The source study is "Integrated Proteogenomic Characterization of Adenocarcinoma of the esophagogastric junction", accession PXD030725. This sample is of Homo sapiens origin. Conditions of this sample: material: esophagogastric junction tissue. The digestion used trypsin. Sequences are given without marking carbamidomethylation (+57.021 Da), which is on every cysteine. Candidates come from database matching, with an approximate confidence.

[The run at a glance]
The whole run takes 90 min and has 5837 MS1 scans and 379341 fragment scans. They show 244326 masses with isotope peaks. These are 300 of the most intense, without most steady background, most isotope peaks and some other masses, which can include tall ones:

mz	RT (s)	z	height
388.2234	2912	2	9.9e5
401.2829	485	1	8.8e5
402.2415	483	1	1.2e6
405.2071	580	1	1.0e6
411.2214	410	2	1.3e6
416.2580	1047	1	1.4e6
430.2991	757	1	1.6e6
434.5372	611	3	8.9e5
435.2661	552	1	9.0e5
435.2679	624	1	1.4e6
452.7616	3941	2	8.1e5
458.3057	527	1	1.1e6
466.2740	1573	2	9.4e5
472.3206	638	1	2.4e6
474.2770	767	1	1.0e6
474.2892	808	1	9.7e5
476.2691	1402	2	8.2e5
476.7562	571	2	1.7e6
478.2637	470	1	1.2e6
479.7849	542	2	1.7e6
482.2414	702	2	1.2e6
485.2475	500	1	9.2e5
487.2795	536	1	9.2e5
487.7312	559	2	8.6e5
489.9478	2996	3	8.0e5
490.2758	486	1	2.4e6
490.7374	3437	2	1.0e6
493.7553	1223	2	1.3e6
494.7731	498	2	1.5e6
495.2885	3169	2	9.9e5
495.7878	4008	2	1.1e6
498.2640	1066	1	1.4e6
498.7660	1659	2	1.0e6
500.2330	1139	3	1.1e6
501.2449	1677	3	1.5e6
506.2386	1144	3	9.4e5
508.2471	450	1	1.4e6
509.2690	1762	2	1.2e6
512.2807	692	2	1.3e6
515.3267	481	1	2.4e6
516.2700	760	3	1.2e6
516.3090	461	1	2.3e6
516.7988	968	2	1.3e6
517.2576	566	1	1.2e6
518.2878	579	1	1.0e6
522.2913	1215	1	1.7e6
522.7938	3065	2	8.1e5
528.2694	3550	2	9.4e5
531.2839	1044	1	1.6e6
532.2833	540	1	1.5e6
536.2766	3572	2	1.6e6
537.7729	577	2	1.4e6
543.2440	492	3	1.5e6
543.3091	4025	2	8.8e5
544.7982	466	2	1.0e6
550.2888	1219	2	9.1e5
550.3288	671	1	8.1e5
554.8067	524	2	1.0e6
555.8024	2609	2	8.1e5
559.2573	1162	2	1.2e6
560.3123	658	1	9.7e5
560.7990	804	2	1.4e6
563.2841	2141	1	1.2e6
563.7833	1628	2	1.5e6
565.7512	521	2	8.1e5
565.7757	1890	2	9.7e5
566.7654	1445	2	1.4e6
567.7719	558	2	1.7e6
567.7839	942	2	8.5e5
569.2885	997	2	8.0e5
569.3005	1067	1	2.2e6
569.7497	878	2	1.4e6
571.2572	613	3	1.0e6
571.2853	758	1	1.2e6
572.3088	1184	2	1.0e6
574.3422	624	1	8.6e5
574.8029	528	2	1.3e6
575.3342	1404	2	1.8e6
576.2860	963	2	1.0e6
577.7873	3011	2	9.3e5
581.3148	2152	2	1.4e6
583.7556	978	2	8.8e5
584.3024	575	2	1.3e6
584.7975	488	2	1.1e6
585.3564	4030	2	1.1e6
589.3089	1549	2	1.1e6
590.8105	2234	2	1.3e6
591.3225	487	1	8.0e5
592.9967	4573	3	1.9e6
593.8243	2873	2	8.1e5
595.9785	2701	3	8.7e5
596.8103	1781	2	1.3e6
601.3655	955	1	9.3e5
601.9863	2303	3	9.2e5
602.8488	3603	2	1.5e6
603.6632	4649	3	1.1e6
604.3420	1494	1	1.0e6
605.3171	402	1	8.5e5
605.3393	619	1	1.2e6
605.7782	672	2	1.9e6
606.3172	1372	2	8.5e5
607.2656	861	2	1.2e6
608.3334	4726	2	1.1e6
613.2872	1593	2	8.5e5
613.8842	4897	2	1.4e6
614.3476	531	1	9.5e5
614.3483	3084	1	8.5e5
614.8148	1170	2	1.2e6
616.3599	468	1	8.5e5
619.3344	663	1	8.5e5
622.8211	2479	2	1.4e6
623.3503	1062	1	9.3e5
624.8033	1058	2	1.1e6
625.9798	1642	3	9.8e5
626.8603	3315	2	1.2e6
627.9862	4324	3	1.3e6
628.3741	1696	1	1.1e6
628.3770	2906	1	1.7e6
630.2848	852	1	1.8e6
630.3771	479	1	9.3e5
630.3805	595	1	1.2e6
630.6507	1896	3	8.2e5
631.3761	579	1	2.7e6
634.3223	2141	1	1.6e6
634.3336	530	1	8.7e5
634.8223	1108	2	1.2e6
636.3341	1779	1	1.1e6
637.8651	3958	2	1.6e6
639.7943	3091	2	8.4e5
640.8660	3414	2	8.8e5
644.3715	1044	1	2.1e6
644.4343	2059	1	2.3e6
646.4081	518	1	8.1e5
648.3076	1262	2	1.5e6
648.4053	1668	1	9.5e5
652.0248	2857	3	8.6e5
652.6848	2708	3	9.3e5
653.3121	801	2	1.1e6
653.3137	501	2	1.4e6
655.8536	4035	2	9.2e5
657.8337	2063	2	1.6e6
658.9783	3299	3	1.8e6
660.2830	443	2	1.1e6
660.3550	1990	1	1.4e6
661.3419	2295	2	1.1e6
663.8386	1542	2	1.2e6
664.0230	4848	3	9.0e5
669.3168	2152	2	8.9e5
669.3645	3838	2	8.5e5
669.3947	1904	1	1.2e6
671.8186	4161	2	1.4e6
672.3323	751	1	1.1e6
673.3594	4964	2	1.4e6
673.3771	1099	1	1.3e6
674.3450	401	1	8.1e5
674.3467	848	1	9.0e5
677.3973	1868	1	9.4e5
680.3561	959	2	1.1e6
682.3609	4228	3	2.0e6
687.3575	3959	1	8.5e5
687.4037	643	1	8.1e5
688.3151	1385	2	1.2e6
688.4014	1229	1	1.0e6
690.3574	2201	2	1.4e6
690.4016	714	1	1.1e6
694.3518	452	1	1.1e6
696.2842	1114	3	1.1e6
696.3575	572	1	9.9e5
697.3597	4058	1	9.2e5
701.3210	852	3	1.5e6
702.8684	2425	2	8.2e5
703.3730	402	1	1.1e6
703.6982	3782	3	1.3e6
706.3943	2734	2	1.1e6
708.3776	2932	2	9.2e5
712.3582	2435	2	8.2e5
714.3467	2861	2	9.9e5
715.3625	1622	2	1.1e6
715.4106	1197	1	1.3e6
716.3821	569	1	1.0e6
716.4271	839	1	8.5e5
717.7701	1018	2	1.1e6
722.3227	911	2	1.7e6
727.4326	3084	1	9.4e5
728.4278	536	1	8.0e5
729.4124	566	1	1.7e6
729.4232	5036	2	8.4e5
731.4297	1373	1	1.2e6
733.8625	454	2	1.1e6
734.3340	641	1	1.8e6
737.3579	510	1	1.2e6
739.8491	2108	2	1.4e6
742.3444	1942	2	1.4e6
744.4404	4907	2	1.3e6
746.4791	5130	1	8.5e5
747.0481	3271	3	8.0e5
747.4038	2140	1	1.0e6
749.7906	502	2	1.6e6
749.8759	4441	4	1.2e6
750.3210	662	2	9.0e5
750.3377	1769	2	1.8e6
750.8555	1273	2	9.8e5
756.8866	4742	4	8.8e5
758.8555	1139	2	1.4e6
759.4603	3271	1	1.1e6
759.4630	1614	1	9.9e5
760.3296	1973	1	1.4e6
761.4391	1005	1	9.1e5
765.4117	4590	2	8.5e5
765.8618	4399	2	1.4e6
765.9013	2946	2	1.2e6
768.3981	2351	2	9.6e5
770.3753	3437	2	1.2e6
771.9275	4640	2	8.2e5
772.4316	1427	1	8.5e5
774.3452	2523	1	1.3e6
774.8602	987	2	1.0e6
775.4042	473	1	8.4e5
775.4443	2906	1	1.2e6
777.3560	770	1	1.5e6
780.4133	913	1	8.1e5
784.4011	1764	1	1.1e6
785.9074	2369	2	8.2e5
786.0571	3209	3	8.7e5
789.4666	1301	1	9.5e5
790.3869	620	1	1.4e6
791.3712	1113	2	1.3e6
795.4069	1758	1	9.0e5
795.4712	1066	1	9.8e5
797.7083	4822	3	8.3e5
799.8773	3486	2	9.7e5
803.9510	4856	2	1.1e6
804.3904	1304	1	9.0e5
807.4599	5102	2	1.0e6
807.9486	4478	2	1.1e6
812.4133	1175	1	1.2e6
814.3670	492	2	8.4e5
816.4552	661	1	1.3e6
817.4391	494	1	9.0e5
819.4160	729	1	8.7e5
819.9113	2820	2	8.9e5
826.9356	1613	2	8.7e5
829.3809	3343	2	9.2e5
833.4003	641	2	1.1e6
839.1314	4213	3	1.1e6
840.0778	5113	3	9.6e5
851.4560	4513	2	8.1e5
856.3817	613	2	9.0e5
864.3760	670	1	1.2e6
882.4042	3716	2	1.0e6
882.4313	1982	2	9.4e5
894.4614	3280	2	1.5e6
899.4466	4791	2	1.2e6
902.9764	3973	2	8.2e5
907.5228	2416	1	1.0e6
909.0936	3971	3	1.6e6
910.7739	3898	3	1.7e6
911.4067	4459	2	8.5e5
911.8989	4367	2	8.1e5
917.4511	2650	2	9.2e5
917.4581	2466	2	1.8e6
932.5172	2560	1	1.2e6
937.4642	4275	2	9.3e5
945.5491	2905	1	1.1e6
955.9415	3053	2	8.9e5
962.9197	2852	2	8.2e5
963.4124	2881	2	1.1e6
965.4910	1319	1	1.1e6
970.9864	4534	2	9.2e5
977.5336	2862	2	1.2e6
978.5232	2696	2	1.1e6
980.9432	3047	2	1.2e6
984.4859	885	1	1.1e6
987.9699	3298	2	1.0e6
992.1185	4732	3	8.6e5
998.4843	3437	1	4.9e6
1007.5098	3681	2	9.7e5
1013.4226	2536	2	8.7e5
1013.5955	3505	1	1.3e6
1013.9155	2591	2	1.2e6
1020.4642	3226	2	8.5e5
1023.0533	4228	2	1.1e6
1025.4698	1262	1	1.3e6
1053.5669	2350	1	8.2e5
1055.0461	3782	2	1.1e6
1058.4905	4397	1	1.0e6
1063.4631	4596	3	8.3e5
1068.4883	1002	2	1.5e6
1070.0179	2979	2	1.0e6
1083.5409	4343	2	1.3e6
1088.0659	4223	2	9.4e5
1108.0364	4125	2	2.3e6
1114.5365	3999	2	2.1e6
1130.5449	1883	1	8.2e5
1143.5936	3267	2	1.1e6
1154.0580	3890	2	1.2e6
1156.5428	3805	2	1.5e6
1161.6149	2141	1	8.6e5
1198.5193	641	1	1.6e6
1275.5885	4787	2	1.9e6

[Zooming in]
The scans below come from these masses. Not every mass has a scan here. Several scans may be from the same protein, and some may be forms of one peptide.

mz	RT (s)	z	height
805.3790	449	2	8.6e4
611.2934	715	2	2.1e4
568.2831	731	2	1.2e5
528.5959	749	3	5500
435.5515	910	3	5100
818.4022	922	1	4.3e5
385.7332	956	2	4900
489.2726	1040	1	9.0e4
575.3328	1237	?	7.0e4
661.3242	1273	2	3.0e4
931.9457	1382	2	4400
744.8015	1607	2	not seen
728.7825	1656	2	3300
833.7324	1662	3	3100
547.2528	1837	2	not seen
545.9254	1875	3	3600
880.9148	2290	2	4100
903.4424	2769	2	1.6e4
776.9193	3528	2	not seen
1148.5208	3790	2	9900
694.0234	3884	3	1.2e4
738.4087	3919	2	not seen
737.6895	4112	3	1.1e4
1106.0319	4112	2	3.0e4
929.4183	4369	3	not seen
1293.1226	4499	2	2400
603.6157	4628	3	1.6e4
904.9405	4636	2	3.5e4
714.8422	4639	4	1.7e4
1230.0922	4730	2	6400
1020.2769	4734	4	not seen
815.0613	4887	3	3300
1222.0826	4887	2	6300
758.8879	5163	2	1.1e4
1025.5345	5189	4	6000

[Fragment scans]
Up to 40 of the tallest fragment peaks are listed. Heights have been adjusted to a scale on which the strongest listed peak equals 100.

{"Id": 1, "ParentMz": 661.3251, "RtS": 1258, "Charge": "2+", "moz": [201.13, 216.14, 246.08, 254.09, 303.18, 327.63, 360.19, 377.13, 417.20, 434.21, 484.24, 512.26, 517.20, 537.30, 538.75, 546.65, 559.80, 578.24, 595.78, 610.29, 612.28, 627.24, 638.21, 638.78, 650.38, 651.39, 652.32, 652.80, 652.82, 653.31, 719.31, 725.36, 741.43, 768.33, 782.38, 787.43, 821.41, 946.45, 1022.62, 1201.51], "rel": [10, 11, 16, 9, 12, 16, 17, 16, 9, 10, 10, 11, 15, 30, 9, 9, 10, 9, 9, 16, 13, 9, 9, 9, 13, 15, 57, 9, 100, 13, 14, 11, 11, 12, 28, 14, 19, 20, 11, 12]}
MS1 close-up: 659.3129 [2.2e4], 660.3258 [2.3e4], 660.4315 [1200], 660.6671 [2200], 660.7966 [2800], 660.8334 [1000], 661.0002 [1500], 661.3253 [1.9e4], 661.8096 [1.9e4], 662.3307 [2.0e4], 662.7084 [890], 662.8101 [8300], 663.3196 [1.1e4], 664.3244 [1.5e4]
Ions assigned: precursor-NH3 2+ at 652.82; precursor-H2O 2+ at 652.32; y5 at 537.30; b5-H2O 2+ at 327.63; b4-H2O at 517.20; y7 at 787.43; y6 at 650.38; b6-NH3 at 768.33; y2-H2O at 216.14
First choice: QYENHIFVGSK
How sure: 0.90

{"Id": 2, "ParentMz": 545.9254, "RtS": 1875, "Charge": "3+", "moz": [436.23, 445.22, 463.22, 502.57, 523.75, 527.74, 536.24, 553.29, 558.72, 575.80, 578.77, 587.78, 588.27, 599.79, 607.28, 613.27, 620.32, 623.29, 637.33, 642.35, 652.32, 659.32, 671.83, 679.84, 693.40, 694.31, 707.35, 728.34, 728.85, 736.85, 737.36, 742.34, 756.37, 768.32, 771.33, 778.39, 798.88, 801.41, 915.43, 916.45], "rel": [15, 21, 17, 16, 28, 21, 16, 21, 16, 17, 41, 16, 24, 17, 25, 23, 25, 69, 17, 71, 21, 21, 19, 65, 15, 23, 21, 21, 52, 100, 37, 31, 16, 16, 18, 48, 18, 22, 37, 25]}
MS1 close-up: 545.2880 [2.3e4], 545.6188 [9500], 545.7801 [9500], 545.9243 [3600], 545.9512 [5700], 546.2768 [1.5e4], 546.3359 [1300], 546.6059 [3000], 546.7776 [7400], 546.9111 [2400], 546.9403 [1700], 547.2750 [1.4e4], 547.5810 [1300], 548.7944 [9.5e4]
Ions assigned: y14 2+ at 736.85; y12 2+ at 623.29; y13 2+ at 679.84; y8 at 778.39; b11-H2O 2+ at 578.77; y9 at 915.43; y10 2+ at 523.75; y6 at 620.32; b12-H2O 2+ at 607.28; y14-NH3 2+ at 728.34; y4-NH3 at 445.22; y7 at 707.35; y11 2+ at 587.78
First choice: YNLAQMHASGTGVMR
How sure: 0.99

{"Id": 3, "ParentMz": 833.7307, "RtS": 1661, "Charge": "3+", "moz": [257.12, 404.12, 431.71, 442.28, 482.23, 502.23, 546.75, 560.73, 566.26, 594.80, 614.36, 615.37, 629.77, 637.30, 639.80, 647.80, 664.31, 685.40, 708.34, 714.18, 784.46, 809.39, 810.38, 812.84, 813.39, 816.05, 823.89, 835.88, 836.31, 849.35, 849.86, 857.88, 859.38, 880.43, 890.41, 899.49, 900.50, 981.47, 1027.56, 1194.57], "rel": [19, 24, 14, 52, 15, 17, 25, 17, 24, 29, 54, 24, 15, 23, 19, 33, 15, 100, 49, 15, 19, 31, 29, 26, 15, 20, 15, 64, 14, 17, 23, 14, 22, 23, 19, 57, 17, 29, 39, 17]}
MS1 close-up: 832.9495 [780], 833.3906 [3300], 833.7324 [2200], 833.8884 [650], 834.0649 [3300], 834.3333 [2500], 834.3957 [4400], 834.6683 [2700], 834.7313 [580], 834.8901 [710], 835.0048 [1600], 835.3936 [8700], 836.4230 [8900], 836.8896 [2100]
Ions assigned: y7 at 685.40; y9 at 899.49; y6 at 614.36; y4 at 442.28; b8 at 708.34; y10 at 1027.56; b14-H2O 2+ at 647.80; b9 at 809.39; b11 at 981.47; y15 2+ at 810.38; b12-H2O 2+ at 546.75; b6 at 566.26; b10 at 880.43; b7 at 637.30; b17-NH3 2+ at 849.86; y8 at 784.46; b17-H2O 2+ at 849.35; b11-H2O 2+ at 482.23; b10-H2O 2+ at 431.71
First choice: HTAANAAATATETTCQDVAATPVAR
How sure: 0.99

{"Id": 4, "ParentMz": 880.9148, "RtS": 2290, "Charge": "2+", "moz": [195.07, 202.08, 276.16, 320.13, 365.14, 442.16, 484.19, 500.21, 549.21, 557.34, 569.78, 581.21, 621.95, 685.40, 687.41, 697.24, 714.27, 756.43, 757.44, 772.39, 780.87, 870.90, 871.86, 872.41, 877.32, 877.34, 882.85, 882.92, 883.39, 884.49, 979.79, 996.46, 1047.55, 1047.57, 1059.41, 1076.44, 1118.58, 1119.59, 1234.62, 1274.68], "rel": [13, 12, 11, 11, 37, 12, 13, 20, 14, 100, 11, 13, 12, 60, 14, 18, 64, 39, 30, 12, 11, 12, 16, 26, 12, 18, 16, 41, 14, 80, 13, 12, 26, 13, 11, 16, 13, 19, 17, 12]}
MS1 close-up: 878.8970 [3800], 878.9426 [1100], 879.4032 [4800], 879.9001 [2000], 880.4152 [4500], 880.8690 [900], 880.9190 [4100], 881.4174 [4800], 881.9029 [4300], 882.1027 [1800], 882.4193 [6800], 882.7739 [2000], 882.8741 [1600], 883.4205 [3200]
Ions assigned: y5 at 557.34; y8 at 884.49; b6 at 714.27; y6 at 685.40; y7 at 756.43; b3 at 365.14; y9 at 1047.55; precursor-NH3 2+ at 872.41; b7 at 877.34; b6-NH3 at 697.24; b9 at 1076.44; y10 at 1118.58; b2 at 202.08; internal YYD at 442.16; b9-NH3 at 1059.41; y2 at 276.16
First choice: SNYYDAYQAQPLATR
How sure: 0.99

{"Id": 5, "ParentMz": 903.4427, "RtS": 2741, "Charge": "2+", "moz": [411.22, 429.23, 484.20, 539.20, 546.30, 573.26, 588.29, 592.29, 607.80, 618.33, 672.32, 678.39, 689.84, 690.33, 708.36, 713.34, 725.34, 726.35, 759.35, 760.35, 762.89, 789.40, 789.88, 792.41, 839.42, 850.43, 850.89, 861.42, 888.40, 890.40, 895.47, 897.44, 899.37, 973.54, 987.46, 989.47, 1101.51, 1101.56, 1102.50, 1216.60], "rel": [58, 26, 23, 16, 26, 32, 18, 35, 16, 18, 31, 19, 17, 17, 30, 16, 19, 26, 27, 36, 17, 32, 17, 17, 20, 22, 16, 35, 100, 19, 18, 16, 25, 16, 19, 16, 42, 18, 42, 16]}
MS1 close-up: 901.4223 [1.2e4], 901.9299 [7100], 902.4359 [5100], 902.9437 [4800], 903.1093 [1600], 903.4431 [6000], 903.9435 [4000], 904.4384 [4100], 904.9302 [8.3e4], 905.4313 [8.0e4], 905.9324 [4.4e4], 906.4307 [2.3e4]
Ions assigned: y7 at 888.40; b4-H2O at 411.22; y9 iso1 at 1102.50; y9 at 1101.51; b5 at 592.29; y13 2+ at 789.40; y4 at 573.26; y5 at 672.32; y6 at 759.35; b4 at 429.23; y8 at 987.46; b11-NH3 at 1216.60; y10 2+ at 607.80
First choice: VESIYLNVESVCTHR
How sure: 0.99

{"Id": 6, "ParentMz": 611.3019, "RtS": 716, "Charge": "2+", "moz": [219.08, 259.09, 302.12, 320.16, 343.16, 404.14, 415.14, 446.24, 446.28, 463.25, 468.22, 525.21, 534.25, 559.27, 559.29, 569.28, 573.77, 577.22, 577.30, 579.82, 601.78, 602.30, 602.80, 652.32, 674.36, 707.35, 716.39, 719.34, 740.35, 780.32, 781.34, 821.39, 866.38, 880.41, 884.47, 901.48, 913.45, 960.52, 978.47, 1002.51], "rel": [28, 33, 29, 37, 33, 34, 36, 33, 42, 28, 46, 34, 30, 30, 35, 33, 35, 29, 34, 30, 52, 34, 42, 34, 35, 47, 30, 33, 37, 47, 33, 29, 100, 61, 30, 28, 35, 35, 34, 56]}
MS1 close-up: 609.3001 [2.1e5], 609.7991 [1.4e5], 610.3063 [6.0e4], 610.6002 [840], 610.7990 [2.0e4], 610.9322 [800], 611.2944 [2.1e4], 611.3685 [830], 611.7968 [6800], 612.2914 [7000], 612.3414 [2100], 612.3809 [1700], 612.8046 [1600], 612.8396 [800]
Ions assigned: y7 at 866.38; precursor-NH3 2+ at 602.80; precursor-H2O 2+ at 602.30; b5-NH3 2+ at 343.16; y4 at 463.25
First choice: KNICWGTQSK
How sure: 0.35
Could also be: something else, 0.65

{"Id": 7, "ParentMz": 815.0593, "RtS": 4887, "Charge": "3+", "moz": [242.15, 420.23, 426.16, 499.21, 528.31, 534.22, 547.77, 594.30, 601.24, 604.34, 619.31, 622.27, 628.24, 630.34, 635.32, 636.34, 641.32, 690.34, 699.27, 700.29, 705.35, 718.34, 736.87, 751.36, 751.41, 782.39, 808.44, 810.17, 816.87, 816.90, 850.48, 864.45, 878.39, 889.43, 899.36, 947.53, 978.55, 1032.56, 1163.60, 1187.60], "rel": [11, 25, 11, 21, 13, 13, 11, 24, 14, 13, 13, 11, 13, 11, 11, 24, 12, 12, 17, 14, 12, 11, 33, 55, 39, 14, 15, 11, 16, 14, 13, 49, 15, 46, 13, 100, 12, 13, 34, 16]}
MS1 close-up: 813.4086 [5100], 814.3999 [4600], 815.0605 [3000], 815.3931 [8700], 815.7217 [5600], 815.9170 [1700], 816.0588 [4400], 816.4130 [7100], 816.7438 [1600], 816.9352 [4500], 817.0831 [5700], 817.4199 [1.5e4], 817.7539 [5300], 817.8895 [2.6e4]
Ions assigned: y8 at 947.53; y16-NH3 2+ at 864.45; y6 at 751.41; y3 at 420.23; b6 at 699.27; y15 2+ at 808.44; b5 at 628.24; y7 at 850.48; y5 at 604.34; b8 at 899.36; b3 at 426.16
First choice: FYDMAAEASPDAQVPVFLALCK
How sure: 0.90

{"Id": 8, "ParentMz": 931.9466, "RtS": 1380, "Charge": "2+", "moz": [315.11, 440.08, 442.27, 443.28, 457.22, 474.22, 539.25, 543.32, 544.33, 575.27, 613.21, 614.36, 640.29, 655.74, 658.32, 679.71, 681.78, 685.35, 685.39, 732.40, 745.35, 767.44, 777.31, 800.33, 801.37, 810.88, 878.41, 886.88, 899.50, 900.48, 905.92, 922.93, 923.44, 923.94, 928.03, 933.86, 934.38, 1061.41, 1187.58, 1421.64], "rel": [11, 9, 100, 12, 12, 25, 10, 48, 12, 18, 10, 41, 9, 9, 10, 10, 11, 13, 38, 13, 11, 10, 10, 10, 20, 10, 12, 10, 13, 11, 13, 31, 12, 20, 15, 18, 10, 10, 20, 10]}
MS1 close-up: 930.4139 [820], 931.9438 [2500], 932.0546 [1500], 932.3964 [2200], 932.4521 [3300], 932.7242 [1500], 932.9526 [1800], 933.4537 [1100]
Compared with scan 3, the neutral mass is about 636.29 Da lighter. Shared peaks include that scan's y4, y6, y7 and y9.
Ions assigned: y4 at 442.27; y5 at 543.32; y6 at 614.36; y7 at 685.39; precursor-H2O 2+ at 922.93; b5 at 474.22; y15-H2O 2+ at 801.37; precursor-NH3 2+ iso1 at 923.94; y11 at 1187.58; b6 at 575.27; y9 at 899.50; precursor-NH3 2+ at 923.44; b7-H2O at 658.32; b14 at 1421.64; y8-NH3 at 767.44; b10-H2O at 1061.41
First choice: ATATETTCQDVAATPVAR
How sure: 0.90

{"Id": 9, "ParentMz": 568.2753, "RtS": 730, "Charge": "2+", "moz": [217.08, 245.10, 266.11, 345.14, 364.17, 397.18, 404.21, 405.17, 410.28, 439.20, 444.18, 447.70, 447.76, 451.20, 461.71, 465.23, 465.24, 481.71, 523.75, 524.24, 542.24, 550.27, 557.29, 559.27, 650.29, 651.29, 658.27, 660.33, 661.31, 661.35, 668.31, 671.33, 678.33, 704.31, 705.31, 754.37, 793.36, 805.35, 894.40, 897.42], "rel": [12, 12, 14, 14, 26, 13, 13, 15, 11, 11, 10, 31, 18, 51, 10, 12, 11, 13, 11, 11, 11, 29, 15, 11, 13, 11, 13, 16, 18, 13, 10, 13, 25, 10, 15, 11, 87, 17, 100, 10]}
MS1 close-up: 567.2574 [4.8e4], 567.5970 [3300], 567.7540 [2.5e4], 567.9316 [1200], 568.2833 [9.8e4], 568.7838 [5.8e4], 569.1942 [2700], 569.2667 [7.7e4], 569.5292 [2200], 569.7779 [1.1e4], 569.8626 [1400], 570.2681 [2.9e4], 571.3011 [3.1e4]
Ions assigned: y8 at 894.40; y7 at 793.36; y4 at 451.20; y8 2+ at 447.70; y5 at 550.27; y3 at 364.17; y6 at 678.33; y6-NH3 at 661.31; y6-H2O at 660.33; y7 2+ at 397.18; internal TD at 217.08; y10-NH3 2+ at 524.24; precursor-H2O 2+ at 559.27; y8-NH3 2+ at 439.20; b10 2+ at 523.75; b8-H2O at 754.37
First choice: AGLTDQVSHHA
How sure: 0.99

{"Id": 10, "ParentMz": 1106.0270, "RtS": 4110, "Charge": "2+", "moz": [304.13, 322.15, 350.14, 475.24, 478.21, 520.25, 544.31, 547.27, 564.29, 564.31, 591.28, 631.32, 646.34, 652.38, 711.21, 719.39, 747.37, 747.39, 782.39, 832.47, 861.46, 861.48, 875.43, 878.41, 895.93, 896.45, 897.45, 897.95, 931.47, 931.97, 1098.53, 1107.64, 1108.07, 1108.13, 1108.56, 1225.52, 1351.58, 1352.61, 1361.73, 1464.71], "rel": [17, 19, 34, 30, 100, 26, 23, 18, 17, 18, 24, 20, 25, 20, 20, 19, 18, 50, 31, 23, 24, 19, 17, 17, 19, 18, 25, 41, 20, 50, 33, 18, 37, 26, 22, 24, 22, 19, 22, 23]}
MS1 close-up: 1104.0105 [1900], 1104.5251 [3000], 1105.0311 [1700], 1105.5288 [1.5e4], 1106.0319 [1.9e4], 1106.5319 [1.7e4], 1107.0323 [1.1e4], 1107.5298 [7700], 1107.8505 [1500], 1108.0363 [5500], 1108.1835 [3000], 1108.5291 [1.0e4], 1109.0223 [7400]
Ions assigned: b4 at 478.21; b7 at 747.39; b2 at 350.14; y13 2+ at 782.39; y3 at 475.24; y12 at 1464.71; y11 at 1351.58; y17 2+ at 931.47; y16 2+ at 895.93; a2 at 322.15
First choice: YWAGIGVLQSCESALTHYR
How sure: 0.90

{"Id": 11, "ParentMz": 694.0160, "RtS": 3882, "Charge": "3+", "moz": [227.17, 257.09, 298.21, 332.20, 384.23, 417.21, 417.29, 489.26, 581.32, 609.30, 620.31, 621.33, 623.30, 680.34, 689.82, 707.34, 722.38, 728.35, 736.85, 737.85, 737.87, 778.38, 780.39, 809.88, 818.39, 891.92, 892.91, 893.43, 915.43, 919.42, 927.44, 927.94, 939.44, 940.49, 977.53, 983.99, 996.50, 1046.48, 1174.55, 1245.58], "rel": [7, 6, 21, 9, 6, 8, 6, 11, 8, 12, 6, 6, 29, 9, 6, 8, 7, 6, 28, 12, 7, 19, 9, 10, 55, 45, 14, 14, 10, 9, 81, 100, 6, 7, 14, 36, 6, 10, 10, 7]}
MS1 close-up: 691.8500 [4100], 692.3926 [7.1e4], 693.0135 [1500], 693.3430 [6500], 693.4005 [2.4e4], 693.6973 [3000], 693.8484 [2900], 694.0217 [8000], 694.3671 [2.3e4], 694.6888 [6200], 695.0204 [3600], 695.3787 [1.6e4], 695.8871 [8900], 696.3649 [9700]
Against scan 2, this peptide measures about 444.27 Da heavier. Recurring here: scan 2's y6, y7, y8, y9, y12 2+ and y14 2+.
Ions assigned: y17 2+ iso1 at 927.94; y17 2+ at 927.44; y15 2+ at 818.39; y16 2+ at 891.92; y18 2+ at 983.99; y12 2+ at 623.30; y14 2+ at 736.85; b3 at 298.21; y8 at 778.38; y9 at 915.43; y10 at 1046.48; y11 at 1174.55; y15-NH3 2+ at 809.88; internal LAF at 332.20; y7 at 707.34; b2 at 227.17; y12 at 1245.58; b6 at 722.38; y6 at 620.31; y14-NH3 2+ at 728.35
First choice: ILAFYNLAQMHASGTGVMR
How sure: 0.99

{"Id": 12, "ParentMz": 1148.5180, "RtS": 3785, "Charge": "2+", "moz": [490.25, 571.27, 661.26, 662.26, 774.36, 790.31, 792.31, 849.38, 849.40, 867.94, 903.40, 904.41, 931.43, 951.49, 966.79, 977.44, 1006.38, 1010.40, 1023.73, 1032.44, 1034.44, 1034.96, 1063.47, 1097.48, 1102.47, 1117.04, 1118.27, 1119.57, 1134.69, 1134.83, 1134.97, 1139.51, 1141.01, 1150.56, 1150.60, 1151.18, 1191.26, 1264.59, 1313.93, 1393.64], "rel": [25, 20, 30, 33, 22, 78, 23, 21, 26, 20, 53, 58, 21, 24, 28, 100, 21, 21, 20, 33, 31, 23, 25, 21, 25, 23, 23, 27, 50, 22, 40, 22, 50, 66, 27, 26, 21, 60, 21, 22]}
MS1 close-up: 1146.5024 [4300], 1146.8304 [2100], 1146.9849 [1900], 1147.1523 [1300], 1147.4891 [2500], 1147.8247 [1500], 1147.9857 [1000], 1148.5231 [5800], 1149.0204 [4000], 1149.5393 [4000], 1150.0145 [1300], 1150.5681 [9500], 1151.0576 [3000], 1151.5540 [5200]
Ions assigned: y8 at 977.44; b7 at 790.31; y11 at 1264.59; b8 iso1 at 904.41; b8 at 903.40; b9 at 1032.44; b6 at 661.26; y12 at 1393.64; precursor-H2O 2+ at 1139.51; y7 at 849.38
First choice: LDSEESELESSIQEEEDSLK
How sure: 0.85
Could also be: something else, 0.15

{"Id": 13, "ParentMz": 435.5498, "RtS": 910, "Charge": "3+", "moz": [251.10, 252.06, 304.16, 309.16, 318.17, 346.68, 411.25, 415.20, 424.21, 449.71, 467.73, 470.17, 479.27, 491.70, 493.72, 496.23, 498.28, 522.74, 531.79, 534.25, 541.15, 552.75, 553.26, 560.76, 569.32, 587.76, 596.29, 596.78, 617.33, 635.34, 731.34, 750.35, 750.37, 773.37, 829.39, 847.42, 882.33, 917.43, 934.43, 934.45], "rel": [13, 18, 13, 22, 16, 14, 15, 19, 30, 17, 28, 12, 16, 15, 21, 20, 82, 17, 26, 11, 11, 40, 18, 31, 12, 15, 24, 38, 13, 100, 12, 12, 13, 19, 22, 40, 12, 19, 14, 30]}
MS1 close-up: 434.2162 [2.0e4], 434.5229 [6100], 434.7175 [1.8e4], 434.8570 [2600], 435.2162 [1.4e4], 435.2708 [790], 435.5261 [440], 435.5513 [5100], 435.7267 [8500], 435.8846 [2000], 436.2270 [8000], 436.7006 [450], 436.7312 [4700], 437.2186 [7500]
Ions assigned: y5 at 635.34; y4 at 498.28; y7 at 847.42; y9 2+ at 560.76; y8 at 934.45; y7 2+ at 424.21; y8 2+ at 467.73; y10 2+ at 596.29; y7-H2O 2+ at 415.20; y8-NH3 at 917.43; y5 2+ at 318.17; y10-NH3 2+ at 587.76; y3 at 411.25; y5-H2O at 617.33; y6 at 750.37
First choice: IAWSPDHSHVR
How sure: 0.99

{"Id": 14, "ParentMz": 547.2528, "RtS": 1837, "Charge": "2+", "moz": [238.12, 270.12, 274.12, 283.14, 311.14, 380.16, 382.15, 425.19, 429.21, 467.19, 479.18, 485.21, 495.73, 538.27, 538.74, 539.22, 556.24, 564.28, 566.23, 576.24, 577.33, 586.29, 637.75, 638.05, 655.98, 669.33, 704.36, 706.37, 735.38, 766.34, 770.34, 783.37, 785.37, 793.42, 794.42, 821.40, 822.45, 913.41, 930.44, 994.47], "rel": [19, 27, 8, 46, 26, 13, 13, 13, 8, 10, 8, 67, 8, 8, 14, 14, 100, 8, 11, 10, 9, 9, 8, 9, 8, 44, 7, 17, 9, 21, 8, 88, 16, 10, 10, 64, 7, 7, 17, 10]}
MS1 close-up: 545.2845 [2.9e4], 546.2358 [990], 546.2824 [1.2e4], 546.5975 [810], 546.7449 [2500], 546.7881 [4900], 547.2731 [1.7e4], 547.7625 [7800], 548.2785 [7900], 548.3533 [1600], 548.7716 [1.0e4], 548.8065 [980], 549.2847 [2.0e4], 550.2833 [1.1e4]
Ions assigned: y6 at 556.24; y8 at 783.37; y5 at 485.21; a2 at 283.14; y7 at 669.33; y3 at 270.12; b2 at 311.14; y8-NH3 at 766.34; y9 at 930.44; precursor-NH3 2+ at 538.74; y6-NH3 at 539.22; y5-H2O at 467.19; b4 at 538.27; y9-NH3 at 913.41
First choice: YFNLASQGGH
How sure: 0.99

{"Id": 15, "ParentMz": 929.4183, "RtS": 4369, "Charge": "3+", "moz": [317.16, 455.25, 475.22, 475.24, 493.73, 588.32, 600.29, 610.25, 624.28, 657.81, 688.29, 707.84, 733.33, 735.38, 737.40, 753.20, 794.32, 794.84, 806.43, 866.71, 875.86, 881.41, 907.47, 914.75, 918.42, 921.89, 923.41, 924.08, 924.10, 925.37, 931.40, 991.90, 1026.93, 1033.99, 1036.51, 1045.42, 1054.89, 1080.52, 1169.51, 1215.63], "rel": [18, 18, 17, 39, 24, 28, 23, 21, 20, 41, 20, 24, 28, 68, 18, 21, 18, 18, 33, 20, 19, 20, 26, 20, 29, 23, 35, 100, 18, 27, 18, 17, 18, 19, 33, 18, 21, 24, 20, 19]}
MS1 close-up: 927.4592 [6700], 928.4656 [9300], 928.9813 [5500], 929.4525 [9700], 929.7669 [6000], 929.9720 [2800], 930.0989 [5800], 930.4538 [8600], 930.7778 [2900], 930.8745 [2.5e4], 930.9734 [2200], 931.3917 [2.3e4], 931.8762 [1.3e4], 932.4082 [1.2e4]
Ions assigned: y5 at 735.38; y10 2+ at 657.81; y3 at 475.24; precursor-H2O 3+ at 923.41; y6 at 806.43; y8 at 1036.51; b6 at 733.33; y4 at 588.32; y7 at 907.47; y9 2+ at 600.29; y19 2+ at 1169.51; b15 2+ at 875.86; b16-H2O 2+ at 931.40; b14 2+ at 794.32
First choice: LGDYHFYGFGTDVDYETAFIHYR
How sure: 0.90

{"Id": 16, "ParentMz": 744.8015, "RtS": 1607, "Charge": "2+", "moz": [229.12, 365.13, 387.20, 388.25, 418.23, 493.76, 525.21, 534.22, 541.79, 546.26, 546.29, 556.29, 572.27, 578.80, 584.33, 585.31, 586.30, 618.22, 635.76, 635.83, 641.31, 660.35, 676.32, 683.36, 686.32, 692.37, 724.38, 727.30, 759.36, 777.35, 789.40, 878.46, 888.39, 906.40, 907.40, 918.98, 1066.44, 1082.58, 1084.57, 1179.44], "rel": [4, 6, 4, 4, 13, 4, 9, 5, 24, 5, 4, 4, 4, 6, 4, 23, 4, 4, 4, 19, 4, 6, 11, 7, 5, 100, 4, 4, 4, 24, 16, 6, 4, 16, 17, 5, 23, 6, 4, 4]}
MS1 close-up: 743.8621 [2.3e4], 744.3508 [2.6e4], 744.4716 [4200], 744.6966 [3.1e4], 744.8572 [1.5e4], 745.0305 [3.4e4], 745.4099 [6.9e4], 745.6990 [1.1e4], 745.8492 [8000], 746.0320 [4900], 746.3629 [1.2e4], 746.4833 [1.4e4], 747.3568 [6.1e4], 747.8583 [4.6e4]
Ions assigned: y7 at 777.35; y9 at 1066.44; y8 iso1 at 907.40; y8 at 906.40; y4 at 418.23; y6 at 676.32; y9-NH3 2+ at 525.21; internal GFC at 365.13; y8-H2O at 888.39; y11 2+ at 635.76; y7-H2O at 759.36
First choice: W[Dioxidation]GFCETEEEAAK
How sure: 0.85
Could also be: something else, 0.15

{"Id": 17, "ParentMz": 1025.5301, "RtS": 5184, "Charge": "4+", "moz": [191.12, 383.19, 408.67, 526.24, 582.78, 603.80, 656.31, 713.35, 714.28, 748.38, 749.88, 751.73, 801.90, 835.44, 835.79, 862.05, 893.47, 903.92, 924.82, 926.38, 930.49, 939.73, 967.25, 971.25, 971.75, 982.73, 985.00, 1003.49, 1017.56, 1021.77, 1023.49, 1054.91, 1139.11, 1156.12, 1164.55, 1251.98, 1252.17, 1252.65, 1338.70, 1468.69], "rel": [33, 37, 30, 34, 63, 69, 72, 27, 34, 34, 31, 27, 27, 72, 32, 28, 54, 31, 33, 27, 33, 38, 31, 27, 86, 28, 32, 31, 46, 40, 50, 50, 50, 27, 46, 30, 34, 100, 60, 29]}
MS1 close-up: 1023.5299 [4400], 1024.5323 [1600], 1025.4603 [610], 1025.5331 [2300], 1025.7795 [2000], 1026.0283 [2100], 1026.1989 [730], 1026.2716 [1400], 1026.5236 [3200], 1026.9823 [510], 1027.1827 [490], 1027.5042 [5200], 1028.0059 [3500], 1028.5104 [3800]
Ions assigned: y19 2+ at 1139.11; b10 at 1164.55; y21 2+ at 1252.17; a2 at 191.12
First choice: FAQQMCTALLFLATPELSIIHCDLKPENILLCNPK
How sure: 0.60
Could also be: something else, 0.40

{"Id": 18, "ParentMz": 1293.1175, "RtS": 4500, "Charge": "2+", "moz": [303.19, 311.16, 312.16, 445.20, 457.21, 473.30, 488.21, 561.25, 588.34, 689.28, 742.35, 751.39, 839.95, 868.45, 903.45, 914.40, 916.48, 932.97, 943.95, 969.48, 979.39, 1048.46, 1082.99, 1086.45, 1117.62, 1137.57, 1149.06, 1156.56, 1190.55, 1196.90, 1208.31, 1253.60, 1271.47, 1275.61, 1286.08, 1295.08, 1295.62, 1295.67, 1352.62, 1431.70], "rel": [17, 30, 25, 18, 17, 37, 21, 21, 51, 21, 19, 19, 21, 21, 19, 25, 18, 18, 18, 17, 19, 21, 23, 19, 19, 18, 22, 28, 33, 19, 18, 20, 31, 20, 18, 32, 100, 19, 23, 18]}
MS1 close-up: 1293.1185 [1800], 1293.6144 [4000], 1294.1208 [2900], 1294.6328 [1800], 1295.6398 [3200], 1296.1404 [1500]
Ions assigned: y6 at 588.34; y5 at 473.30; b9 at 914.40; y21-NH3 2+ at 1149.06; b7 at 742.35; y7 at 751.39; b5 at 457.21
First choice: AAEQGWVDGQLQLGSMYYN[Deamidated]GIGVK
How sure: 0.35
Could also be: something else, 0.65

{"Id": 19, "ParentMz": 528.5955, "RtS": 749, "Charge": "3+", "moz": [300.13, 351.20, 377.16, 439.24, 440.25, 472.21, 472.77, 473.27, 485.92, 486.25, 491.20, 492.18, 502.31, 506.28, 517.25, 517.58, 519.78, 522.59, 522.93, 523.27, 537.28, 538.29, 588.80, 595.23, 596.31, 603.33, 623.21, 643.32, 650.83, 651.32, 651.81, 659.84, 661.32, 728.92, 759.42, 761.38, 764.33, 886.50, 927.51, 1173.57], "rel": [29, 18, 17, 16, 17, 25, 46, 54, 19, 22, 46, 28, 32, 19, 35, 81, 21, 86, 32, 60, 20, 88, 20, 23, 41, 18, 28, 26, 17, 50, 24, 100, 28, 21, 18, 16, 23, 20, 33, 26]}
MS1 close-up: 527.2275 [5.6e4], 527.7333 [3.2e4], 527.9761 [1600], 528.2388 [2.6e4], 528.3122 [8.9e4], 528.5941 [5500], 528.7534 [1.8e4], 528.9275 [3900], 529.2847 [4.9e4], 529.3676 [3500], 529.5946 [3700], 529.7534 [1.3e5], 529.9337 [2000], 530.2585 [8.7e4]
Ions assigned: y12 2+ at 659.84; y10 2+ at 538.29; precursor-H2O 3+ at 522.59; precursor-NH3 3+ iso1 at 523.27; y9 2+ iso1 at 473.27; y12-NH3 2+ at 651.32; y9 2+ at 472.77; b4-H2O at 491.20; y9-NH3 at 927.51; precursor-NH3 3+ at 522.93; b4-NH3 at 492.18; y11-NH3 at 1173.57; y13 3+ iso1 at 486.25; y5-NH3 at 506.28; y13 3+ at 485.92; y7-NH3 at 759.42; b3-NH3 at 377.16; y12-H2O 2+ at 650.83
First choice: QHQDMPAPRPPGPR
How sure: 0.60
Could also be: something else, 0.40

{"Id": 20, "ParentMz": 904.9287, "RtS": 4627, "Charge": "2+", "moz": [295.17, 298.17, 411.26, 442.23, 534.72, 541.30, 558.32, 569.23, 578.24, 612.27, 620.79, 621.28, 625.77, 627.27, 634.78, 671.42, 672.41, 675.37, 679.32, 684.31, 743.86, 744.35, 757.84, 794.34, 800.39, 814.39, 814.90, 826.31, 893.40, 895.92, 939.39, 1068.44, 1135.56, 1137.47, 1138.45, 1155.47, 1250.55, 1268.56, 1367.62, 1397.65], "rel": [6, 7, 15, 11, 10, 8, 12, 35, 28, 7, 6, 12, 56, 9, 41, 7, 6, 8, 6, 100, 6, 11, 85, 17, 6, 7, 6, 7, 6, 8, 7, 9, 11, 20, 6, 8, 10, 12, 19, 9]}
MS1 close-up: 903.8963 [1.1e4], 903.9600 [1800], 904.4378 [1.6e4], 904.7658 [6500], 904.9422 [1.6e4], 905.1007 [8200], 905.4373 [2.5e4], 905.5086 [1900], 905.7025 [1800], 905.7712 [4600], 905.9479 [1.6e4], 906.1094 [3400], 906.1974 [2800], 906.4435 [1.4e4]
Ions assigned: b12 2+ at 684.31; b13 2+ at 757.84; b11-H2O 2+ at 625.77; b11 2+ at 634.78; b10-H2O 2+ at 569.23; b10 2+ at 578.24; b10-H2O at 1137.47; b12 at 1367.62; b11 at 1268.56; y3 at 442.23; b11-H2O at 1250.55; b9 2+ at 534.72; b9 at 1068.44; precursor-H2O 2+ at 895.92; b10 at 1155.47; y4 at 541.30; b14 2+ at 814.39; b7 at 826.31; b8 at 939.39
First choice: HSHEGDYLESIVFIY
How sure: 0.99

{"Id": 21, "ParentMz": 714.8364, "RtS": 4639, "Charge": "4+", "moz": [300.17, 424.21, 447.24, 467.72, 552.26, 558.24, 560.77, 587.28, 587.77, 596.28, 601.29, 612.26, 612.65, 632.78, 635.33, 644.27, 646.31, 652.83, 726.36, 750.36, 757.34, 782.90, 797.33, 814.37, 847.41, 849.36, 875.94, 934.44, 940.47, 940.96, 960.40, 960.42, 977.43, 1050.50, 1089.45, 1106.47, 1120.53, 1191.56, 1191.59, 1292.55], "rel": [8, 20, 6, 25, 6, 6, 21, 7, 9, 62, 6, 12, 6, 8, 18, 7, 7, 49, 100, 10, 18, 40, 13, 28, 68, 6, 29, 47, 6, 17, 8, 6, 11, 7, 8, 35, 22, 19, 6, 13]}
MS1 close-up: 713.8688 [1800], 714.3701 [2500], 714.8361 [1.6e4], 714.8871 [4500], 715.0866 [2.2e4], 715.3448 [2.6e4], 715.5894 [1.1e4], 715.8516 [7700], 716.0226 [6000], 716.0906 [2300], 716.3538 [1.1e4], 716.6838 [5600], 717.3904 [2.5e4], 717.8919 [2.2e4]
Compared with scan 13, the neutral mass is about 1551.69 Da heavier. The peaks in common include scan 13's y5, y6, y7, y7 2+, y8, y8 2+, y9 2+ and y10 2+.
Ions assigned: y12 2+ at 726.36; y7 at 847.41; y10 2+ at 596.28; y11 2+ at 652.83; y8 at 934.44; y13 2+ at 782.90; b10 at 1106.47; y14 2+ at 875.94; b8 at 814.37; y8 2+ at 467.72; y9 at 1120.53; y9 2+ at 560.77; y7 2+ at 424.21; y10 at 1191.56; b7 at 757.34; y5 at 635.33; b11 at 1292.55; b8-NH3 at 797.33; b6-NH3 at 612.26; b9 at 977.43; y6 at 750.36; y10-NH3 2+ at 587.77; b9-NH3 at 960.40; b10-NH3 at 1089.45; internal WI at 300.17; y10-H2O 2+ at 587.28; y17 2+ at 1050.50; y15 2+ at 940.47; internal WIF at 447.24; y9-NH3 2+ at 552.26; b5 at 558.24
First choice: LDSQNAQGYEWIFIAWSPDHSHVR
How sure: 0.99

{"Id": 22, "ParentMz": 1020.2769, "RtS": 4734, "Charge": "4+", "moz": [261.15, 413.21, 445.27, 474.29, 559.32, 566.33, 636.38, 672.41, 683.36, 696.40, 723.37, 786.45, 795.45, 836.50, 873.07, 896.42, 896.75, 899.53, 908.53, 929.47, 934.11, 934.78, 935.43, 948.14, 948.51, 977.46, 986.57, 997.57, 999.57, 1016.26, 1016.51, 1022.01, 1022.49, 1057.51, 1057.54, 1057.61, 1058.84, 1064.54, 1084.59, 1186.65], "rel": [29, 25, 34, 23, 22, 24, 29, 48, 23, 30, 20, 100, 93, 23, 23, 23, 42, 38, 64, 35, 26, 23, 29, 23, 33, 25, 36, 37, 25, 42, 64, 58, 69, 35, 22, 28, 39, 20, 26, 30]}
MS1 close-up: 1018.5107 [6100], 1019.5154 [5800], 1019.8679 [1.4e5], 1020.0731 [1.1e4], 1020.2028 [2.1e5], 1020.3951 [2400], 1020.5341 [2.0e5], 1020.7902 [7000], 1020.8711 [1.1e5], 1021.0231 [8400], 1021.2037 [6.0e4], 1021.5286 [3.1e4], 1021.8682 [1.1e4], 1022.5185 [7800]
Ions assigned: y6 at 795.45; y7 at 908.53; b23 3+ iso1 at 896.75; b27 3+ at 1057.51; y11 2+ at 696.40; b24 3+ at 934.11; y9-H2O 2+ at 566.33; b23 3+ at 896.42
First choice: KPCPVQIVLAHEDDHNFELDEEALEQILLQEHIR
How sure: 0.60
Could also be: something else, 0.40
Probable co-eluting peptide: TVPPAVTGITFLSGGQSEEEASINLNAINK, 3+, precursor 1019.86. Ions: y4 at 445.27; y5 at 559.32; y7 at 786.45; y8 at 899.53; y9 at 986.57; y10 at 1057.61

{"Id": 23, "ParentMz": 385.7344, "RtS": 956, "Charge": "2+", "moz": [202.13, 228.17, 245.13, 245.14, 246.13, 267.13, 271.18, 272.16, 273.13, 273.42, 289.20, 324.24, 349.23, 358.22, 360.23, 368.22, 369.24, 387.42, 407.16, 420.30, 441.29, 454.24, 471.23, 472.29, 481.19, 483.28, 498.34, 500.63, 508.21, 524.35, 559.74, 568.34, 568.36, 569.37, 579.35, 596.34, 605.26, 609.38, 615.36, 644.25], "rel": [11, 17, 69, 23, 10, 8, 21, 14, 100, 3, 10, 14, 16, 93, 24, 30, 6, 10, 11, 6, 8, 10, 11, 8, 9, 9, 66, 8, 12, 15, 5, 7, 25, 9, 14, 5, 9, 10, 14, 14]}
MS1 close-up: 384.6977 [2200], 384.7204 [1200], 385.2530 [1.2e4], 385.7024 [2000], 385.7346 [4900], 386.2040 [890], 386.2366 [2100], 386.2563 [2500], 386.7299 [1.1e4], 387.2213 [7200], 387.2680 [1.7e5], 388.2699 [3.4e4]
Ions assigned: none made
First choice: not identified

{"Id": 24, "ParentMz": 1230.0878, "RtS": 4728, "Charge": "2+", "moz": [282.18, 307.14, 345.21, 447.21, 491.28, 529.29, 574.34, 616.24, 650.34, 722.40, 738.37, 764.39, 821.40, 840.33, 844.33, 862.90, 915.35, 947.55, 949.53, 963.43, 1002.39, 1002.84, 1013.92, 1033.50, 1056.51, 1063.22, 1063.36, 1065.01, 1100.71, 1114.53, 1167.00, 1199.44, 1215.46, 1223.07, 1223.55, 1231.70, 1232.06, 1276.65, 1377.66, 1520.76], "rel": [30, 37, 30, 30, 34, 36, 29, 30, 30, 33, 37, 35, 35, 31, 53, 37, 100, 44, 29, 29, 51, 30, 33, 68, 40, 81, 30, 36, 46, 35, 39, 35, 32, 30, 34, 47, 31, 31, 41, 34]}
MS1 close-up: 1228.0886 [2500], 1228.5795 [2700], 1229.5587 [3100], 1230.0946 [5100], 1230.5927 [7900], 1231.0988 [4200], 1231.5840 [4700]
Ions assigned: b8 at 915.35; b7 at 844.33; b9 at 1002.39; y8 at 947.55; y2 at 307.14; y14-NH3 2+ at 764.39
First choice: FYDM[Oxidation]AAEASPDAQVPVFLALCK
How sure: 0.60
Could also be: something else, 0.40

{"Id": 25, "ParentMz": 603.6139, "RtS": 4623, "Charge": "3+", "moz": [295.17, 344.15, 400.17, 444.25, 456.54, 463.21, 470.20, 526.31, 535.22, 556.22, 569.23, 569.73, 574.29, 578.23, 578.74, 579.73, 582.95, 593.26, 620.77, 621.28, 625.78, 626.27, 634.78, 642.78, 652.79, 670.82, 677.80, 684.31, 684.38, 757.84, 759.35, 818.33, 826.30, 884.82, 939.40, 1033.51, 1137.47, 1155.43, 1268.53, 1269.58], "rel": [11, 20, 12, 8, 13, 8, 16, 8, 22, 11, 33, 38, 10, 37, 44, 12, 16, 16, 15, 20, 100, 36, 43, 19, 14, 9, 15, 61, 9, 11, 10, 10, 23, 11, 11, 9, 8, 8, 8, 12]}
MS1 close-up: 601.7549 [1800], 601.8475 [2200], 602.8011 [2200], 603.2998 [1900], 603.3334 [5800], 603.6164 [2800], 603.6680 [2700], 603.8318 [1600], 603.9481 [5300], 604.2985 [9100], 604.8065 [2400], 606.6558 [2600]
The same neutral mass as scan 20, in a different charge state and at about the same time. Recurring here: scan 20's b7, b8, b10 2+, b11, b11 2+, b12 2+ and b13 2+.
Ions assigned: b11-H2O 2+ at 625.78; b12 2+ at 684.31; b10 2+ iso1 at 578.74; b11 2+ at 634.78; b10-H2O 2+ iso1 at 569.73; b10 2+ at 578.23; b10-H2O 2+ at 569.23; b7 at 826.30; b3-H2O at 344.15; b8 2+ at 470.20; b13 2+ at 757.84; y2 at 295.17; b8 at 939.40; b11 at 1268.53; b10-H2O at 1137.47
First choice: HSHEGDYLESIVFIY
How sure: 0.80
Could also be: something else, 0.20

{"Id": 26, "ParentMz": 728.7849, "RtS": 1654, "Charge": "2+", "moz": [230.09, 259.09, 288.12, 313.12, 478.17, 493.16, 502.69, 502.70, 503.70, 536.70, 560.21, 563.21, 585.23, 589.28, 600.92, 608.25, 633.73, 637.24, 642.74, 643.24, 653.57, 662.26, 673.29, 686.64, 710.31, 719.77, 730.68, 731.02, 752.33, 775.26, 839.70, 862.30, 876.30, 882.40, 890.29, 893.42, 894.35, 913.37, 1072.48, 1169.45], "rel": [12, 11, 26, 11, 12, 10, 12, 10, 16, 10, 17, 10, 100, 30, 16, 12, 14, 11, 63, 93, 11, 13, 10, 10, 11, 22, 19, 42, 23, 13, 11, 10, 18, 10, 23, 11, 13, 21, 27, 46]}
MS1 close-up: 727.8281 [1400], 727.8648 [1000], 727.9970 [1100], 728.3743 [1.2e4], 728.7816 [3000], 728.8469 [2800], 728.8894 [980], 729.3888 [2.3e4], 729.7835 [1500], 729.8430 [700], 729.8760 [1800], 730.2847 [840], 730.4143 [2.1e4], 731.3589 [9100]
Ions assigned: y9 2+ at 585.23; y10 2+ iso1 at 643.24; y10 2+ at 642.74; y9 at 1169.45; y5 at 589.28; b3 at 288.12; y6 at 752.33; precursor-H2O 2+ at 719.77; y10-H2O 2+ at 633.73; y7-H2O at 894.35; internal PCCYGH at 775.26; b11-H2O 2+ at 637.24; y8 2+ at 536.70
First choice: TADPCCYGHTQF
How sure: 0.90

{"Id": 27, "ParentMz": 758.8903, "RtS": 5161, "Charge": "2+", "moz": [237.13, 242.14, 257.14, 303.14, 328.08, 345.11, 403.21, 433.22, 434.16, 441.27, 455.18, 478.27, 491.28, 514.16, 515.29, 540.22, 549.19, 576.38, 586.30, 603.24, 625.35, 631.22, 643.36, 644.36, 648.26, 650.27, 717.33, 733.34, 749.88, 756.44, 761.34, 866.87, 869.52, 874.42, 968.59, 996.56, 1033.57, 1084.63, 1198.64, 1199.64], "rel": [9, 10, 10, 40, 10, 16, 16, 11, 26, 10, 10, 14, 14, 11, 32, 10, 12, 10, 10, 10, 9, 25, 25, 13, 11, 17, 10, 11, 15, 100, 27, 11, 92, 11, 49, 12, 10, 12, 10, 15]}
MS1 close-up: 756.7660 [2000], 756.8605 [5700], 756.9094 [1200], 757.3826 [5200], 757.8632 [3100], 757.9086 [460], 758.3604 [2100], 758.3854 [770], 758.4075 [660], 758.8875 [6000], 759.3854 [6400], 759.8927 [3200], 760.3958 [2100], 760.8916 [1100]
Ions assigned: y6 at 756.44; y7 at 869.52; y8 at 968.59; y2 at 303.14; y4 at 515.29; b7 at 761.34; b4 at 434.16; b6-NH3 at 631.22; internal NDD at 345.11; precursor-H2O 2+ at 749.88; y10 iso1 at 1199.64; b5 at 549.19; b8 at 874.42; b6 at 648.26; a7 at 733.34; y10 at 1198.64; internal DVLL at 441.27; internal VH at 237.13
First choice: GFNDDVLLQIVHF
How sure: 0.99

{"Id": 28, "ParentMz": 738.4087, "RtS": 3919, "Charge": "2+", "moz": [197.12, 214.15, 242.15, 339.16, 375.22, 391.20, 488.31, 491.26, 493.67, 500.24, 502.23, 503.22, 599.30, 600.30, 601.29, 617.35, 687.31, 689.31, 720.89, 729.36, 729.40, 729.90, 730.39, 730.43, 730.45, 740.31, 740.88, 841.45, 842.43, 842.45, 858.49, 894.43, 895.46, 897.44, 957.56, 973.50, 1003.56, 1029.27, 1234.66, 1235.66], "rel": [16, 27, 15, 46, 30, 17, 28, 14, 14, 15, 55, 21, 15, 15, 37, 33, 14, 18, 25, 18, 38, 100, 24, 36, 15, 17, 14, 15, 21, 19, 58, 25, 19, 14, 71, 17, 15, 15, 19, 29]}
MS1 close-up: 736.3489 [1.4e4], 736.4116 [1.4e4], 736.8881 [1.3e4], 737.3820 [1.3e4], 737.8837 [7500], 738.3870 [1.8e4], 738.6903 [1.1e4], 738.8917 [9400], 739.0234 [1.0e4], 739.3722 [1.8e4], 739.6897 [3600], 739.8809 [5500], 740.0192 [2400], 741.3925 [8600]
Ions assigned: precursor-NH3 2+ at 729.90; y8 at 957.56; y7 at 858.49; b4-NH3 at 502.23; b3-NH3 at 339.16; precursor-H2O 2+ at 729.40; b5-NH3 at 601.29; y6 at 730.43; y5 at 617.35; y3 at 375.22; y10 iso1 at 1235.66; y4 at 488.31; a2 at 214.15; y10 at 1234.66; b7-NH3 at 842.45; b6-NH3 at 729.36; b5-H2O at 600.30; b7-H2O at 841.45; b2 at 242.15
First choice: QLNYVQLEIDIK
How sure: 0.99

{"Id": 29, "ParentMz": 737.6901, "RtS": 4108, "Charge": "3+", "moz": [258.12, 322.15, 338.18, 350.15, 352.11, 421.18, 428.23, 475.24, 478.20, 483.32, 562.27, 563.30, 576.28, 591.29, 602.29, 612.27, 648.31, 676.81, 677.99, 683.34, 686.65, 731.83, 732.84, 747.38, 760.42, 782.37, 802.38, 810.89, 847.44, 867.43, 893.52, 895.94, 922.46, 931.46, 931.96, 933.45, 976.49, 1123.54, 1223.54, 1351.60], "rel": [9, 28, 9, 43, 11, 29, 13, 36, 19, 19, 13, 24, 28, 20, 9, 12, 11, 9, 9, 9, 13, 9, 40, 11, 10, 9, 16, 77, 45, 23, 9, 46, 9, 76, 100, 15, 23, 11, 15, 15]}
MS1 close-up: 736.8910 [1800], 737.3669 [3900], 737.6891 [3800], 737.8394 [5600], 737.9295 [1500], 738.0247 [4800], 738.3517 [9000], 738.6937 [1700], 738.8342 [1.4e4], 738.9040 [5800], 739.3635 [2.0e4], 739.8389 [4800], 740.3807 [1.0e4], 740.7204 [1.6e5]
Same neutral mass as scan 10, in a different charge state and at about the same time. The peaks in common include that scan's b2, b4, b7, y3, y11, y13 2+, y16 2+ and y17 2+.
Ions assigned: y17 2+ iso1 at 931.96; y14 2+ at 810.89; y17 2+ at 931.46; y16 2+ at 895.94; y7 at 847.44; b2 at 350.15; y12 2+ at 732.84; y3 at 475.24; b3 at 421.18; a2 at 322.15; y4 at 576.28; a5 at 563.30; y8 at 976.49; y15 2+ at 867.43; b5 at 591.29; b4 at 478.20; y14-NH3 2+ at 802.38; y11 at 1351.60; y10 at 1223.54; internal WAGI at 428.23; y10 2+ at 612.27; b6 at 648.31; b7 at 747.38; y6 at 760.42; y17-H2O 2+ at 922.46; y13 2+ at 782.37; y2 at 338.18
First choice: YWAGIGVLQSCESALTHYR
How sure: 0.99

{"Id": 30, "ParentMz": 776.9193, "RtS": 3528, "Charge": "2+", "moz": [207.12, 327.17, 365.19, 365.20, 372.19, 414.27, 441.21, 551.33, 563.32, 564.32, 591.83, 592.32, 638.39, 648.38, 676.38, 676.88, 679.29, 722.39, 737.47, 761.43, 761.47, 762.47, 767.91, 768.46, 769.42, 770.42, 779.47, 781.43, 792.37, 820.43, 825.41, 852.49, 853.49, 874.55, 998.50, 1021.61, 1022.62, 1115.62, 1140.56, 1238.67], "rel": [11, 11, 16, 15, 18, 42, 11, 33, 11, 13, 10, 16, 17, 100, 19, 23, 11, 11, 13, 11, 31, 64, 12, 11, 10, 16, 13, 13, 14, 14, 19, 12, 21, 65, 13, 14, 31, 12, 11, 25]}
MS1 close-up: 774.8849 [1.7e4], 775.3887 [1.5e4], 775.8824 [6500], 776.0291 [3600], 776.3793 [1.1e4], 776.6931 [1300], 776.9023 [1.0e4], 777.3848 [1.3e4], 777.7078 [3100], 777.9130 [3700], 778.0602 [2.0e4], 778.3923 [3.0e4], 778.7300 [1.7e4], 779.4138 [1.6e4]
Ions assigned: y6 at 648.38; y8 at 874.55; y4 at 414.27; y5 at 551.33; y7 at 761.47; y11 at 1238.67; y12 2+ iso1 at 676.88; y12 2+ at 676.38; b4 at 372.19; b7 at 792.37; y9 at 1021.61; precursor-H2O 2+ at 767.91; b6 at 679.29
First choice: SNLGCFLLPHPGLK
How sure: 0.99

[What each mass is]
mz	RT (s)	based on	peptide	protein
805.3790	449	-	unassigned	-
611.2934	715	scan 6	KNICWGTQSK (only a guess)	MRPS30, if the peptide is right
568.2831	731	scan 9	AGLTDQVSHHA	ATL2
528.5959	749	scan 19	QHQDMPAPRPPGPR (uncertain)	SEL1L, if the peptide is right
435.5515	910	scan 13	IAWSPDHSHVR	TWF1
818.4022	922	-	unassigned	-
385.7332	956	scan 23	unassigned	-
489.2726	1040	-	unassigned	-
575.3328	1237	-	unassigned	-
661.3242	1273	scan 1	QYENHIFVGSK	MRPS30
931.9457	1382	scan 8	ATATETTCQDVAATPVAR	MRPS30
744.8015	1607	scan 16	W[Dioxidation]GFCETEEEAAK	SEL1L
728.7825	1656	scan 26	TADPCCYGHTQF	MRPS30
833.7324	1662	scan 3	HTAANAAATATETTCQDVAATPVAR	MRPS30
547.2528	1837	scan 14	YFNLASQGGH	SEL1L
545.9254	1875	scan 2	YNLAQMHASGTGVMR	SEL1L
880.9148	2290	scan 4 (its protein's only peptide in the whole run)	SNYYDAYQAQPLATR	CLDN2 (rests on one peptide)
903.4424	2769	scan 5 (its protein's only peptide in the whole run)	VESIYLNVESVCTHR	PFKFB3 (rests on one peptide)
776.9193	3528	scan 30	SNLGCFLLPHPGLK	ATL2
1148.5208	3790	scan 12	LDSEESELESSIQEEEDSLK	SEL1L
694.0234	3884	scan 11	ILAFYNLAQMHASGTGVMR	SEL1L
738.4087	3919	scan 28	QLNYVQLEIDIK	TWF1
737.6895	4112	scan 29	YWAGIGVLQSCESALTHYR	SEL1L
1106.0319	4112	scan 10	YWAGIGVLQSCESALTHYR	SEL1L
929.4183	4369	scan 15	LGDYHFYGFGTDVDYETAFIHYR	SEL1L
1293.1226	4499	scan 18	AAEQGWVDGQLQLGSMYYN[Deamidated]GIGVK (only a guess)	SEL1L, if the peptide is right
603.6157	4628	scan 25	HSHEGDYLESIVFIY (uncertain)	TWF1, if the peptide is right
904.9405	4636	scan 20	HSHEGDYLESIVFIY	TWF1
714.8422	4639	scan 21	LDSQNAQGYEWIFIAWSPDHSHVR	TWF1
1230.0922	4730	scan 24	FYDM[Oxidation]AAEASPDAQVPVFLALCK (uncertain)	SEL1L, if the peptide is right
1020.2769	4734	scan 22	KPCPVQIVLAHEDDHNFELDEEALEQILLQEHIR (uncertain)	ATL2, if the peptide is right
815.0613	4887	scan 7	FYDMAAEASPDAQVPVFLALCK	SEL1L
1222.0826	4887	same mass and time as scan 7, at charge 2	FYDMAAEASPDAQVPVFLALCK	SEL1L
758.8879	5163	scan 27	GFNDDVLLQIVHF	MRPS30
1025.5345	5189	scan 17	FAQQMCTALLFLATPELSIIHCDLKPENILLCNPK (uncertain)	DYRK1A, if the peptide is right

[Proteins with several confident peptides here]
- Scans 1, 3, 8, 26 and 27: 5 peptides of Large ribosomal subunit protein mL65 (MRPS30, Q9NP92). These scans cover residues 19-43, 277-299 and 412-424 of its 439 residues. Scan 6 may belong here too.
- Scans 2, 7, 10, 11, 12, 14, 15, 16 and 29: 8 peptides of Protein sel-1 homolog 1 (SEL1L, Q9UBV2). These scans cover residues 61-80, 165-176, 301-319, 509-537, 633-655 and 690-711 of its 794 residues. Scans 18, 19 and 24 may belong here too.
- Scans 9 and 30: 2 peptides of Atlastin-2 (ATL2, Q8NHH9). These scans cover residues 289-302 and 568-578 of its 583 residues. Scan 22 may belong here too.
- Scans 13, 20, 21 and 28: 4 peptides of Twinfilin-1 (TWF1, Q12792). These scans cover residues 73-96, 197-208 and 243-257 of its 350 residues. Scan 25 may belong here too.